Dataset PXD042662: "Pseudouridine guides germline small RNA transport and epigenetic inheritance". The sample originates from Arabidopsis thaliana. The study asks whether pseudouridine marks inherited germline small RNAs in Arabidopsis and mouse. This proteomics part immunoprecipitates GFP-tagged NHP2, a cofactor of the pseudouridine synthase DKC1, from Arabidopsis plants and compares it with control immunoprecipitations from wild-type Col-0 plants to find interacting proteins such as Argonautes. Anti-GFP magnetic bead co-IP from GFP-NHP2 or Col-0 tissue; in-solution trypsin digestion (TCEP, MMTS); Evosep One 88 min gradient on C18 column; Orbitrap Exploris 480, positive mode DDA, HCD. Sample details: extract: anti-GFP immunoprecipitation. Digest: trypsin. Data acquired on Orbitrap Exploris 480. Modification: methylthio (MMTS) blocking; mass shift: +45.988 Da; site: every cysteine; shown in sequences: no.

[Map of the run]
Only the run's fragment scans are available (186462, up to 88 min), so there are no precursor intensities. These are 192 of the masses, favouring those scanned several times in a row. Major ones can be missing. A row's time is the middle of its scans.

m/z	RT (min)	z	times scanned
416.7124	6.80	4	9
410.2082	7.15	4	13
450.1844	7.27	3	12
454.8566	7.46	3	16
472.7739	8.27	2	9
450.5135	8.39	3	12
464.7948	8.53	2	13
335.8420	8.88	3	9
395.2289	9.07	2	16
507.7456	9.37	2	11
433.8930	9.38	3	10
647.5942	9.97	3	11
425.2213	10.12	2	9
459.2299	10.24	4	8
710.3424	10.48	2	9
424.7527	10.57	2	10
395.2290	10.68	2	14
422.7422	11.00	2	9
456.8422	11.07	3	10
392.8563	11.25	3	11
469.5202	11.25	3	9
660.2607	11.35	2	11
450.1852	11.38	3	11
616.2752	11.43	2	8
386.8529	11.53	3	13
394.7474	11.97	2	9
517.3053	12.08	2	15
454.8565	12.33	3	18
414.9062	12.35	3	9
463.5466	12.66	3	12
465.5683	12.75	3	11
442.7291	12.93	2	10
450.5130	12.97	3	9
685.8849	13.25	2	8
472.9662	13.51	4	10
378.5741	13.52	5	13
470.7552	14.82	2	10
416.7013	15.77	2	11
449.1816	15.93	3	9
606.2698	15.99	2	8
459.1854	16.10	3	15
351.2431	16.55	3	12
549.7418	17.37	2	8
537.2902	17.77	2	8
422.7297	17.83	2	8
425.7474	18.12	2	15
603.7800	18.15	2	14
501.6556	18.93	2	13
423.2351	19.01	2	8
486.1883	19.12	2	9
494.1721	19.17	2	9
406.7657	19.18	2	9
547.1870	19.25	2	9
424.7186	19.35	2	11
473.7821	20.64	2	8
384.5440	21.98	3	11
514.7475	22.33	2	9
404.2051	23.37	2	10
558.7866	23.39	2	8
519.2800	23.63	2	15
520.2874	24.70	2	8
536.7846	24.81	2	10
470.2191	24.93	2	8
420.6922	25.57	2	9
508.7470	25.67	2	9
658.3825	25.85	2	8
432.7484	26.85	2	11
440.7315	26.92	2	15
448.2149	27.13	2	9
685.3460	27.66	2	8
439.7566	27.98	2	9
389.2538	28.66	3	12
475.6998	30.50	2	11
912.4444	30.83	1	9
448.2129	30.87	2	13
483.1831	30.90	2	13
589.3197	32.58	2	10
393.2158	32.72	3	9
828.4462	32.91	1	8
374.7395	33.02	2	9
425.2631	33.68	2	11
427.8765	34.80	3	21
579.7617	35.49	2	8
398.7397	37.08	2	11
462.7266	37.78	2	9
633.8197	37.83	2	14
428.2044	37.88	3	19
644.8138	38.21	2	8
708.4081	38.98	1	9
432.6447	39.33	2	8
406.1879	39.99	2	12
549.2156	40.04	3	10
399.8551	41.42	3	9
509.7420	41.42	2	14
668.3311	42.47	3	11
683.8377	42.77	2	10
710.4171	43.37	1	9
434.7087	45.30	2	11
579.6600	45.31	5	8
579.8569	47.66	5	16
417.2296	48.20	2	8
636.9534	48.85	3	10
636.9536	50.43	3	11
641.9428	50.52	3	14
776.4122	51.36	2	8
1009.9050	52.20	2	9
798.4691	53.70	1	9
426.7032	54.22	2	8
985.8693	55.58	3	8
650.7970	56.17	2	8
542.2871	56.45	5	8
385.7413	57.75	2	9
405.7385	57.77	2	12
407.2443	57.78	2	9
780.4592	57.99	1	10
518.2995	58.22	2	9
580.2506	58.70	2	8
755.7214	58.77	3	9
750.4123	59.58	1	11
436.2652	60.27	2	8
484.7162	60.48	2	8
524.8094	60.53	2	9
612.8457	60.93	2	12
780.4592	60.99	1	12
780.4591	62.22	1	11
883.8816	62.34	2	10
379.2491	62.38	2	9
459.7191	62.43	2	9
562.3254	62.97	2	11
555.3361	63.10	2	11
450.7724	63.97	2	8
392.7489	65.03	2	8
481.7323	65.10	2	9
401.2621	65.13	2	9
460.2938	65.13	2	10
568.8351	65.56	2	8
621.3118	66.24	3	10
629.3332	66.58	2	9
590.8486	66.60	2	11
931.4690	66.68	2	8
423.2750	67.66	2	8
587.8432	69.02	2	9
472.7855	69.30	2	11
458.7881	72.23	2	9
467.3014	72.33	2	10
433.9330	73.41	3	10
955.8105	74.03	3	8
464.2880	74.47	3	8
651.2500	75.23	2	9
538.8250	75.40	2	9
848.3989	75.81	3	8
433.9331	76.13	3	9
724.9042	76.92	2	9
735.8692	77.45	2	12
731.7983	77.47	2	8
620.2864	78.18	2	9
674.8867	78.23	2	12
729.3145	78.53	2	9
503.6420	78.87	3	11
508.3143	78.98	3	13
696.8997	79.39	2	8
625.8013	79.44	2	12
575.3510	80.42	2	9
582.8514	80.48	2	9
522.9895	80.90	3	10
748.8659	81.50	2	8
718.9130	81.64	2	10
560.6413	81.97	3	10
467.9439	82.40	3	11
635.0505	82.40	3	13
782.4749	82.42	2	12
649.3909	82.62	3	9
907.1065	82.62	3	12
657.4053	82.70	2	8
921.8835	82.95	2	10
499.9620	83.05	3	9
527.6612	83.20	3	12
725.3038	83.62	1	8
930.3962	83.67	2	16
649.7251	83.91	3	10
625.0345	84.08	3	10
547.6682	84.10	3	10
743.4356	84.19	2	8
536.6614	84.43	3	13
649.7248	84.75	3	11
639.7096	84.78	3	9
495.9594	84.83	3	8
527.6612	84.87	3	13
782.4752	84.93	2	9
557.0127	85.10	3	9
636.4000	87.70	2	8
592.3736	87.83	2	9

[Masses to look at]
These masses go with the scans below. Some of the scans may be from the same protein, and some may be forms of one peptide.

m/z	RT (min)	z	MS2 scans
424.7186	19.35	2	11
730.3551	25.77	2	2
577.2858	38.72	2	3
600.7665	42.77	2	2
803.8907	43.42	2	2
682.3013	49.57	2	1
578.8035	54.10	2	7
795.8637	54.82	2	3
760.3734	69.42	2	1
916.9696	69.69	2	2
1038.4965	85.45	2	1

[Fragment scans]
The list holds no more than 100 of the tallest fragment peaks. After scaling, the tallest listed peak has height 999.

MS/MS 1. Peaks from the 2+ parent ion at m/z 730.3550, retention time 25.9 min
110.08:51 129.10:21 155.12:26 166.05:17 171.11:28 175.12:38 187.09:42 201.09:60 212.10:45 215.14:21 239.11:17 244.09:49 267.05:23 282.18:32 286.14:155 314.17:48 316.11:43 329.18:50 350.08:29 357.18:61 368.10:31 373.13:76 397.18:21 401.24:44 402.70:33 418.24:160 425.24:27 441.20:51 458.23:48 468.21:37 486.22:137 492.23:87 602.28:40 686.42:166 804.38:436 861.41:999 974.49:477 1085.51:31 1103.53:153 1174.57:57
Marked peaks: 171.11 [b2] | 175.12 [y1] | 201.09 [int AE] | 244.09 [int GDA] | 286.14 [b3] | 314.17 [int AEL] | 316.11 [int DAE] | 329.18 [a4] | 357.18 [b4] | 373.13 [int GDAE] | 402.70 [y8++] | 418.24 [y4] | 458.23 [a5] | 468.21 [b5-H2O] | 486.22 [b5] | 804.38 [y8] | 861.41 [y9] | 974.49 [y10] | 1085.51 [y11-H2O] | 1103.53 [y11] | 1174.57 [y12]
ID: LGDAELGPSSDGVSR
Assignment confidence: 99%

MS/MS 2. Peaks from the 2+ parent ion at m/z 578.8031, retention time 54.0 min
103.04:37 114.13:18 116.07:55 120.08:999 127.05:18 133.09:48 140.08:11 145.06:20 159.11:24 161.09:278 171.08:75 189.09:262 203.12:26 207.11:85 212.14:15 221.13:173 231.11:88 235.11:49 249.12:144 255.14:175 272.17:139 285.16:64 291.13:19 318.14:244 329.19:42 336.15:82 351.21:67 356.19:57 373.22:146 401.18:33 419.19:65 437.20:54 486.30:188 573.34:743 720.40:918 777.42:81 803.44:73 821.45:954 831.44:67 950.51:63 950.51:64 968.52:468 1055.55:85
Marked peaks: 120.08 [Imm-F] | 161.09 [a2] | 171.08 [b2-H2O] | 189.09 [b2] | 207.11 [int SF-CO] | 221.13 [int FT-CO] | 231.11 [int FT-H2O] | 235.11 [int SF] | 249.12 [int FT] | 255.14 [y2-NH3] | 272.17 [y2] | 318.14 [b3-H2O] | 336.15 [b3] | 356.19 [y3-NH3] | 373.22 [y3] | 419.19 [b4-H2O] | 437.20 [b4] | 486.30 [y4] | 573.34 [y5] | 720.40 [y6] | 803.44 [y7-H2O] | 821.45 [y7] | 950.51 [y8-H2O] | 968.52 [y8] | 1055.55 [y9]
ID: TSFTFSITPR
Assignment confidence: 99%

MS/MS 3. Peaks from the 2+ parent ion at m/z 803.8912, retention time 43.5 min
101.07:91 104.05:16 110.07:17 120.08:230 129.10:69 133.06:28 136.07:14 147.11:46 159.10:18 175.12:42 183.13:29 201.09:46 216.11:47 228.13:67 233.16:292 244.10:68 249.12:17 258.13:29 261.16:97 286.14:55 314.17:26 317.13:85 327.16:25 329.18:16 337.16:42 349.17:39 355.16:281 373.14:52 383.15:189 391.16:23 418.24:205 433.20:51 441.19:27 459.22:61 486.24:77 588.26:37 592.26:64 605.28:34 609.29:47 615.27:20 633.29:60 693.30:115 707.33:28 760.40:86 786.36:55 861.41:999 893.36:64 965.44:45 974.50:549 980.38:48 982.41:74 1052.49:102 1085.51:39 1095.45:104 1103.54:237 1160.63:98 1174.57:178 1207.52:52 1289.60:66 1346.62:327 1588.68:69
Relative to scan 1, this peptide measures about 147.07 Da heavier. The peaks in common include that scan's y1, y4, y9, y10, y11 and y12. Moved by the same mass: that scan's b3 to 433.20 (b4 here), b5 to 633.29 (b6 here).
Marked peaks: 120.08 [Imm-F] | 175.12 [y1] | 201.09 [int AE] | 233.16 [a2] | 261.16 [b2] | 286.14 [int LGD] | 314.17 [int AEL] | 373.14 [int GDAE] | 418.24 [y4] | 433.20 [b4] | 486.24 [b5-H2O] | 615.27 [b6-H2O] | 633.29 [b6] | 707.33 [y7] | 861.41 [y9] | 974.50 [y10] | 1085.51 [y11-H2O] | 1103.54 [y11] | 1174.57 [y12] | 1289.60 [y13] | 1346.62 [y14]
ID: FLGDAELGPSSDGVSR
Assignment confidence: 99%

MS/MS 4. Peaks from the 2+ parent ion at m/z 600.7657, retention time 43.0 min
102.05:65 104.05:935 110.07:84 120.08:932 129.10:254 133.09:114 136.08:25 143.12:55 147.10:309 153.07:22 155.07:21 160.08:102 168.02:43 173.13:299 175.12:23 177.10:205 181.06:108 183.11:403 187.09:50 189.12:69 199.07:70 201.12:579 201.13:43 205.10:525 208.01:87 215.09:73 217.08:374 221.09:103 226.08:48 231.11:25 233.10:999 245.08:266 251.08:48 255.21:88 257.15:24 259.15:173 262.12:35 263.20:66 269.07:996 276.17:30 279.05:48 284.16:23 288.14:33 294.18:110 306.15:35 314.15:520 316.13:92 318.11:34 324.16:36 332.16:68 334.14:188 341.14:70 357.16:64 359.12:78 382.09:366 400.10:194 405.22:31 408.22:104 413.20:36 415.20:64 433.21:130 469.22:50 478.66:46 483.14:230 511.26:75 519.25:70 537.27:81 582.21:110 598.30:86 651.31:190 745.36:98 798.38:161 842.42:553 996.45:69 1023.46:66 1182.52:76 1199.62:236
Marked peaks: 102.05 [Imm-E] | 110.07 [Imm-H] | 120.08 [Imm-F] | 189.12 [y2] | 217.08 [a2] | 245.08 [b2] | 359.12 [b3] | 413.20 [y8-NH3++] | 511.26 [y5] | 598.30 [y6] | 745.36 [y7] | 842.42 [y8]
ID: DENPFSHGQGL
Assignment confidence: 75%

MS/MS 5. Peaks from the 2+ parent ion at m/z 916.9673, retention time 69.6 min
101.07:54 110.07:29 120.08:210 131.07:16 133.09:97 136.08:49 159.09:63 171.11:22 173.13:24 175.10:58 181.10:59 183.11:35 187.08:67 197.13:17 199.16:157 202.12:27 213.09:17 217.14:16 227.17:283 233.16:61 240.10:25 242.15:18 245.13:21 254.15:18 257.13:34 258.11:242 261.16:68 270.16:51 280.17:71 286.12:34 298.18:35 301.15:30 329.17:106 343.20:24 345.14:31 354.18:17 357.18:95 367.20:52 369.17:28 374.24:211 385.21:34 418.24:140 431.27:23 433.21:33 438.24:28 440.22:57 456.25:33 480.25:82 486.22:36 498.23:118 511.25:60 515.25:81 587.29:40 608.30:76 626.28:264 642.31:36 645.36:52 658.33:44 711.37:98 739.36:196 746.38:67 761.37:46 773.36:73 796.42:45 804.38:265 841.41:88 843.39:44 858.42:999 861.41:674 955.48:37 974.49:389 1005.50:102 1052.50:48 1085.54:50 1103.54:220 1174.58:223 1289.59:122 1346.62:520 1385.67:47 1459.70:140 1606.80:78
Compared with scan 3, this peptide measures about 226.15 Da heavier. Shared peaks include scan 3's y4, y9, y10, y11, y12, y13 and y14.
Marked peaks: 120.08 [Imm-F] | 171.11 [int LG] | 233.16 [int LF-CO] | 245.13 [y2-NH3] | 261.16 [int LF] | 357.18 [int LGDA] | 374.24 [b3] | 418.24 [y4] | 431.27 [int LFLG] | 515.25 [y5-H2O] | 804.38 [y8] | 843.39 [y9-H2O] | 861.41 [y9] | 974.49 [y10] | 1085.54 [y11-H2O] | 1103.54 [y11] | 1174.58 [y12] | 1289.59 [y13] | 1346.62 [y14] | 1459.70 [y15] | 1606.80 [y16]
ID: LLFLGDAELGPSSDGVSR
Assignment confidence: 90%

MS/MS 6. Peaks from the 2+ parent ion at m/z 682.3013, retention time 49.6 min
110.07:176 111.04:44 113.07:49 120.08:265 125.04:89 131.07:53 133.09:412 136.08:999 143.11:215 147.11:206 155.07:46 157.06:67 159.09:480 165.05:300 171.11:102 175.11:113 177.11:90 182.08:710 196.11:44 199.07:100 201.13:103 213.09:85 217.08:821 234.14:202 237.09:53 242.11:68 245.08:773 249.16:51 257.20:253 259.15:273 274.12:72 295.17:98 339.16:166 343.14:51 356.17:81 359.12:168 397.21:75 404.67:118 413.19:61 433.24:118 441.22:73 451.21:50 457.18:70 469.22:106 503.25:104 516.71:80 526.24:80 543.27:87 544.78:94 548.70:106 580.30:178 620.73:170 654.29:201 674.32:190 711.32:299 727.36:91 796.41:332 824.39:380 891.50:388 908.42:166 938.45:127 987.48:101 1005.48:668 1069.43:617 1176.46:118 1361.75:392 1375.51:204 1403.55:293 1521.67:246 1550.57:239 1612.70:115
Marked peaks: 110.07 [Imm-H] | 120.08 [Imm-F] | 136.08 [Imm-Y] | 171.11 [int GL] | 182.08 [y1] | 217.08 [a2] | 245.08 [b2] | 295.17 [y2] | 359.12 [b3] | 469.22 [int PFSH] | 503.25 [y9++] | 526.24 [int PFSHG] | 674.32 [y6] | 908.42 [y8] | 987.48 [y9-H2O] | 1005.48 [y9] | 1069.43 [b10]
ID: DENPFSHGQGLY
Assignment confidence: 99%

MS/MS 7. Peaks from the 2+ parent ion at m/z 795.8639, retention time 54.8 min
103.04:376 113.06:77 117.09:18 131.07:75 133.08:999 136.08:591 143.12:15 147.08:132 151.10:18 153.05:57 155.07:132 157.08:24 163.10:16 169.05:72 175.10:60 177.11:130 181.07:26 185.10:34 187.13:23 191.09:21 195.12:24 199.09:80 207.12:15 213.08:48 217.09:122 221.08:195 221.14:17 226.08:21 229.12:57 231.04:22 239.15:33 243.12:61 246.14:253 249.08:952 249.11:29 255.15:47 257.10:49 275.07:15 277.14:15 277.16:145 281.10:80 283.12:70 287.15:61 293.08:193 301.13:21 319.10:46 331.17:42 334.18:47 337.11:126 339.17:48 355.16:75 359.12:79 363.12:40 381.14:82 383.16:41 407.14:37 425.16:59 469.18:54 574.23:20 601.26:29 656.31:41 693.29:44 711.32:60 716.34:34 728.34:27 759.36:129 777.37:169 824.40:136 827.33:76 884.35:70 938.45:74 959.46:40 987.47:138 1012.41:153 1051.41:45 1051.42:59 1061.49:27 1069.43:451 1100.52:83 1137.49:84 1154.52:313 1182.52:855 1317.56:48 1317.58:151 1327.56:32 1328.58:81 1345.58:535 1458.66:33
Marked peaks: 136.08 [Imm-Y] | 229.12 [y2-NH3] | 246.14 [y2] | 334.18 [int GLY] | 359.12 [b3] | 827.33 [b7] | 884.35 [b8] | 1012.41 [b9] | 1051.42 [b10-H2O] | 1069.43 [b10] | 1154.52 [a11] | 1182.52 [b11] | 1317.58 [a12] | 1327.56 [b12-H2O] | 1345.58 [b12] | 1458.66 [b13]
ID: DENPFSHGQGLYIN
Assignment confidence: 99%

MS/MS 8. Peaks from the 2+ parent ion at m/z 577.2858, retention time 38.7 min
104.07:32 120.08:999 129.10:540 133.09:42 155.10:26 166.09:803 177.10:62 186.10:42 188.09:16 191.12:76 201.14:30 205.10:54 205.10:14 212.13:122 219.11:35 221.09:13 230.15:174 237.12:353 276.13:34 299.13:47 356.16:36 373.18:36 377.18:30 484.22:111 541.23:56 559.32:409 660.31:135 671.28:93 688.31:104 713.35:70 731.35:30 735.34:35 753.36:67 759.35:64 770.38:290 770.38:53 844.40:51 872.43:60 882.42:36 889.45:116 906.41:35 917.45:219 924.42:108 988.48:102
Marked peaks: 120.08 [Imm-F] | 166.09 [y1] | 177.10 [int GF-CO] | 205.10 [int GF] | 219.11 [y2-H2O] | 230.15 [b2] | 237.12 [y2] | 276.13 [int GFA] | 299.13 [int PNS] | 356.16 [int PNSG] | 484.22 [int PNSGQ] | 713.35 [b7] | 753.36 [b8-NH3] | 770.38 [b8] | 889.45 [a9] | 906.41 [y9-H2O] | 917.45 [b9] | 924.42 [y9] | 988.48 [b10]
ID: TKPNSGQGFAF
Assignment confidence: 99%

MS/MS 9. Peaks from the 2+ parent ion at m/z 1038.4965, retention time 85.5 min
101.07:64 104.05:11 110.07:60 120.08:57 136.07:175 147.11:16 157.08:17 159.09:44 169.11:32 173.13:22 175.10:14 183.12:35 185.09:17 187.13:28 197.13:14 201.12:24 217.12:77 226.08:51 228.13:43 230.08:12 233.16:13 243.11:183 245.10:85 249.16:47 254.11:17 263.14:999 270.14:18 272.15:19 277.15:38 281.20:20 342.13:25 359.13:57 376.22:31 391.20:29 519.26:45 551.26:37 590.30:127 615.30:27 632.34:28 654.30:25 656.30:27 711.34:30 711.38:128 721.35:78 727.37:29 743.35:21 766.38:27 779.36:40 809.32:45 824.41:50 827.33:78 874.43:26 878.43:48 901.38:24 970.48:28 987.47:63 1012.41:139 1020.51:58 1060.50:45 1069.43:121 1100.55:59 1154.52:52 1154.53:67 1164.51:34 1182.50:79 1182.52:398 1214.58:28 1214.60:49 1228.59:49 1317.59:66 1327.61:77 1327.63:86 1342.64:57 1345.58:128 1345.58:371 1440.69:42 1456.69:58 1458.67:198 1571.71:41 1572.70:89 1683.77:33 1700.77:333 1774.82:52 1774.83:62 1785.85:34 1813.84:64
Compared with scan 7, this peptide measures about 485.27 Da heavier. Recurring here: that scan's b7, b9, b10, b11, b12 and b13.
Marked peaks: 101.07 [Imm-Q] | 110.07 [Imm-H] | 120.08 [Imm-F] | 136.07 [Imm-Y] | 228.13 [int IN] | 243.11 [int NQ] | 249.16 [int LY-CO] | 263.14 [y2] | 277.15 [int LY] | 376.22 [y3] | 519.26 [int YINQ] | 654.30 [int PFSHGQ] | 809.32 [b7-H2O] | 827.33 [b7] | 1012.41 [b9] | 1069.43 [b10] | 1154.53 [a11] | 1164.51 [b11-H2O] | 1182.52 [b11] | 1317.59 [a12] | 1345.58 [b12] | 1458.67 [b13] | 1572.70 [b14] | 1700.77 [b15] | 1785.85 [a16] | 1813.84 [b16]
ID: DENPFSHGQGLYINQIPF
Assignment confidence: 99%

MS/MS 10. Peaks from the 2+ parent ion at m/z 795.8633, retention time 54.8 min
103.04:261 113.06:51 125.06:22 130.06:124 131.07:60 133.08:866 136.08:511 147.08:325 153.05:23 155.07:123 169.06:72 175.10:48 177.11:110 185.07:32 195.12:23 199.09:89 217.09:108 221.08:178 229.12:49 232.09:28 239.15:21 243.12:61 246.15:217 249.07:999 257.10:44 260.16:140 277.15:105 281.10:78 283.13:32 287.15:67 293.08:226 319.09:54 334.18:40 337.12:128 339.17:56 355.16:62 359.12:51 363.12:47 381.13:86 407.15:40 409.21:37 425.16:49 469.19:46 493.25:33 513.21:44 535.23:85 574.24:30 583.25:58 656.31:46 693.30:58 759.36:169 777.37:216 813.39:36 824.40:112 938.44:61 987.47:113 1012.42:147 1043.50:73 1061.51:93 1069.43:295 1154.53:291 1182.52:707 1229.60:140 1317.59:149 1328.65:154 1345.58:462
The same precursor as scan 7 and at about the same time. Shared peaks include scan 7's b3, b9, b10, b11, b12 and y2.
Marked peaks: 136.08 [Imm-Y] | 229.12 [y2-NH3] | 246.15 [y2] | 334.18 [int GLY] | 359.12 [b3] | 409.21 [y3] | 535.23 [b10++] | 583.25 [b11-NH3++] | 1012.42 [b9] | 1069.43 [b10] | 1154.53 [a11] | 1182.52 [b11] | 1317.59 [a12] | 1328.65 [y12-H2O] | 1345.58 [b12]
ID: DENPFSHGQGLYIN
Assignment confidence: 55%

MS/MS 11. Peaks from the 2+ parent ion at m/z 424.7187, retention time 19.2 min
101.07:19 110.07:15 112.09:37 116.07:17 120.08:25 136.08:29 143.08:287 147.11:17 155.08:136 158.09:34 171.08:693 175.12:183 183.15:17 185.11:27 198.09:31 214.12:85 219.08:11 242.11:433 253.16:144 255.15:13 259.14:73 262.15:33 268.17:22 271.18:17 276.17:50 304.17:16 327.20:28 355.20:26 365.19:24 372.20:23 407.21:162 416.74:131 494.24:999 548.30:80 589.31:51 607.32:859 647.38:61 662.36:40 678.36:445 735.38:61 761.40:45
Marked peaks: 143.08 [a2] | 171.08 [b2] | 175.12 [y1] | 214.12 [a3] | 219.08 [int SM] | 242.11 [b3] | 259.14 [y2-NH3] | 276.17 [y2] | 304.17 [y5++] | 327.20 [a4] | 355.20 [b4] | 407.21 [y3] | 494.24 [y4] | 589.31 [y5-H2O] | 607.32 [y5] | 678.36 [y6] | 735.38 [y7]
ID: [Delta:H(2)C(2)]-SGALSMTR
Assignment confidence: 80%

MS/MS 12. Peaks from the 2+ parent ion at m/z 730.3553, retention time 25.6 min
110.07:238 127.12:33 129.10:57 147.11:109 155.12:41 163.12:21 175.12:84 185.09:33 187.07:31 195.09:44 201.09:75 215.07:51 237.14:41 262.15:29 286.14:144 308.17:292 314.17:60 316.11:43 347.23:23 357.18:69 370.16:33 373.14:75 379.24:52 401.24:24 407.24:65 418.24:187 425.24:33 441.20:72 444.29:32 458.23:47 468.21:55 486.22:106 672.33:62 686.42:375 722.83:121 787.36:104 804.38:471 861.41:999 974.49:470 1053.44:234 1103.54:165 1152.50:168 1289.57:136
Same precursor as scan 1 and at about the same time. Shared peaks include that scan's b4, b5, y1, y4, y8, y9, y10 and y11.
Marked peaks: 175.12 [y1] | 185.09 [int PS] | 187.07 [int DA] | 201.09 [int AE] | 262.15 [y2] | 286.14 [b3] | 314.17 [int AEL] | 316.11 [int DAE] | 357.18 [b4] | 373.14 [int GDAE] | 418.24 [y4] | 458.23 [a5] | 468.21 [b5-H2O] | 486.22 [b5] | 787.36 [y8-NH3] | 804.38 [y8] | 861.41 [y9] | 974.49 [y10] | 1103.54 [y11]
ID: LGDAELGPSSDGVSR
Assignment confidence: 99%

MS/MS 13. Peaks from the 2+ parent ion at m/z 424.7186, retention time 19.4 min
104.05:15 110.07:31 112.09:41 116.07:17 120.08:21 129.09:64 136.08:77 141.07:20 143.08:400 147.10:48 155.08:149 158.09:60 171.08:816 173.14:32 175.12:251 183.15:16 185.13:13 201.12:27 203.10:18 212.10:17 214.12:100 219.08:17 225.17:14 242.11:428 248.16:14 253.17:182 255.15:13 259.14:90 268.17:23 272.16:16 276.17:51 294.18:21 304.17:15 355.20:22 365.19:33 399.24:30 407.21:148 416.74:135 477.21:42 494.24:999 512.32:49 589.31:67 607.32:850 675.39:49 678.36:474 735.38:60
Marked peaks: 104.05 [Imm-M] | 112.09 [Imm-R-NH3] | 143.08 [a2] | 158.09 [y1-NH3] | 171.08 [b2] | 175.12 [y1] | 185.13 [int AL] | 201.12 [int LS] | 214.12 [a3] | 219.08 [int SM] | 242.11 [b3] | 259.14 [y2-NH3] | 272.16 [int ALS] | 276.17 [y2] | 304.17 [y5++] | 355.20 [b4] | 407.21 [y3] | 477.21 [y4-NH3] | 494.24 [y4] | 589.31 [y5-H2O] | 607.32 [y5] | 678.36 [y6] | 735.38 [y7]
ID: [Delta:H(2)C(2)]-SGALSMTR
Assignment confidence: 85%

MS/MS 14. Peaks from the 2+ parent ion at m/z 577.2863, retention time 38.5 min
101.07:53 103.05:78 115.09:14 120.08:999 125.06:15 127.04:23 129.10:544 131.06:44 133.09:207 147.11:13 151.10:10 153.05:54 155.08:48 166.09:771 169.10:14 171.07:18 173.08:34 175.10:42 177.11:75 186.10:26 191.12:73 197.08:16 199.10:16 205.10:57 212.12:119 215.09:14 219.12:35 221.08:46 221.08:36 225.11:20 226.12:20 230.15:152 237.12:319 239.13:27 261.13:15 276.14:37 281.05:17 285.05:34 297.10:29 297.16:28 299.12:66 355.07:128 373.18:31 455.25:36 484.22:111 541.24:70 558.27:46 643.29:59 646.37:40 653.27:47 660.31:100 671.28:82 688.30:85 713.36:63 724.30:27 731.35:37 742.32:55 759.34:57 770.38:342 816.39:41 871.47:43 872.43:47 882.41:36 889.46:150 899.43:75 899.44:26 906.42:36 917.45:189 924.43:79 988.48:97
Same precursor as scan 8 and at about the same time. Recurring here: scan 8's b2, b7, b8, b9, b10, y1, y2 and y9.
Marked peaks: 101.07 [Imm-Q] | 120.08 [Imm-F] | 166.09 [y1] | 205.10 [int GF] | 230.15 [b2] | 237.12 [y2] | 276.14 [int GFA] | 484.22 [int PNSGQ] | 541.24 [int PNSGQG] | 713.36 [b7] | 770.38 [b8] | 889.46 [a9] | 899.44 [b9-H2O] | 906.42 [y9-H2O] | 917.45 [b9] | 924.43 [y9] | 988.48 [b10]
ID: TKPNSGQGFAF
Assignment confidence: 98%

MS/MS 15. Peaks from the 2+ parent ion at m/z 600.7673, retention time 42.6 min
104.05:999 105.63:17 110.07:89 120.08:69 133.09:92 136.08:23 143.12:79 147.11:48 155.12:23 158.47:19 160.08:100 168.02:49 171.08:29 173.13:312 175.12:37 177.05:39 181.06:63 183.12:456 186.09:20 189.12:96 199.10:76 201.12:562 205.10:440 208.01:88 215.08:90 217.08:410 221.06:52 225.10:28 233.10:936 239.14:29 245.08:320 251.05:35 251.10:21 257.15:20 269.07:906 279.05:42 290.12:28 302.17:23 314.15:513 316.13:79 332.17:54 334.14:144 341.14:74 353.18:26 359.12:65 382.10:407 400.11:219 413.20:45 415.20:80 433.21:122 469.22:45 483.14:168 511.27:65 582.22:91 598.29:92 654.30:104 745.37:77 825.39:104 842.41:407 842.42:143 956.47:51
Against scan 6, the neutral mass is about 163.07 Da lighter. The peaks in common include that scan's b2 and b3. Moved by the same mass: that scan's y6 to 511.27 (y5 here), y8 to 745.37 (y7 here), y9 to 842.42 (y8 here).
Marked peaks: 110.07 [Imm-H] | 120.08 [Imm-F] | 189.12 [y2] | 217.08 [a2] | 245.08 [b2] | 359.12 [b3] | 413.20 [y8-NH3++] | 511.27 [y5] | 598.29 [y6] | 745.37 [y7] | 825.39 [y8-NH3] | 842.42 [y8] | 956.47 [y9]
ID: DENPFSHGQGL
Assignment confidence: 85%

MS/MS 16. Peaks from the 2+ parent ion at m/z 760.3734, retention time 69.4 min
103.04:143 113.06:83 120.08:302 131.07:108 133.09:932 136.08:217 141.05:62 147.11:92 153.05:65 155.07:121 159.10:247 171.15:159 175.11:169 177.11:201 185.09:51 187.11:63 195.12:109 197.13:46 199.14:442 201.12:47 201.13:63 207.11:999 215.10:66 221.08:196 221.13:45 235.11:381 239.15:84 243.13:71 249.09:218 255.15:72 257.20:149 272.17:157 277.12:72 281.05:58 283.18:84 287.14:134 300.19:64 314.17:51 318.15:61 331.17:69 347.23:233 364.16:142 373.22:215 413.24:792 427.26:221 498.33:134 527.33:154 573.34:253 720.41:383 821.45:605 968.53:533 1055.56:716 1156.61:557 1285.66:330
Against scan 2, this peptide measures about 363.14 Da heavier. Shared peaks include scan 2's y2, y3, y5, y6, y7, y8 and y9.
Marked peaks: 120.08 [Imm-F] | 207.11 [a2] | 235.11 [b2] | 255.15 [y2-NH3] | 272.17 [y2] | 277.12 [int FE] | 364.16 [b3] | 373.22 [y3] | 573.34 [y5] | 720.41 [y6] | 821.45 [y7] | 968.53 [y8] | 1055.56 [y9] | 1156.61 [y10] | 1285.66 [y11]
ID: SFETSFTFSITPR
Assignment confidence: 99%

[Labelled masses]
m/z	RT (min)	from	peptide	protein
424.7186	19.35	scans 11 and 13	[Delta:H(2)C(2)]-SGALSMTR	At3g16530 (or a close relative)
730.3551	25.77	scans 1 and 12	LGDAELGPSSDGVSR	At3g16530 (or a close relative)
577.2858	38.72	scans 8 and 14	TKPNSGQGFAF	At3g16530
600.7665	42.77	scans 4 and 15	DENPFSHGQGL	At3g16530
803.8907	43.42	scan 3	FLGDAELGPSSDGVSR	At3g16530 (or a close relative)
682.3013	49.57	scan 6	DENPFSHGQGLY	At3g16530
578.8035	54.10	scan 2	TSFTFSITPR	At3g16530 (or a close relative)
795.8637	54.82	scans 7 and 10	DENPFSHGQGLYIN	At3g16530
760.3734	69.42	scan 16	SFETSFTFSITPR	At3g16530
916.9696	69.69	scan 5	LLFLGDAELGPSSDGVSR	At3g16530 (or a close relative)
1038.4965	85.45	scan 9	DENPFSHGQGLYINQIPF	At3g16530

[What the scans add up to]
- Scans 1, 2, 3, 5, 6, 7, 8, 9, 12, 13, 14, 15 and 16: 11 peptides of Lectin-like protein At3g16530 (At3g16530, Q9LK72). These scans cover residues 32-75 and 85-108 of its 276 residues. 5 of the peptides could also come from a close relative. Scans 4, 10 and 11 may belong here too.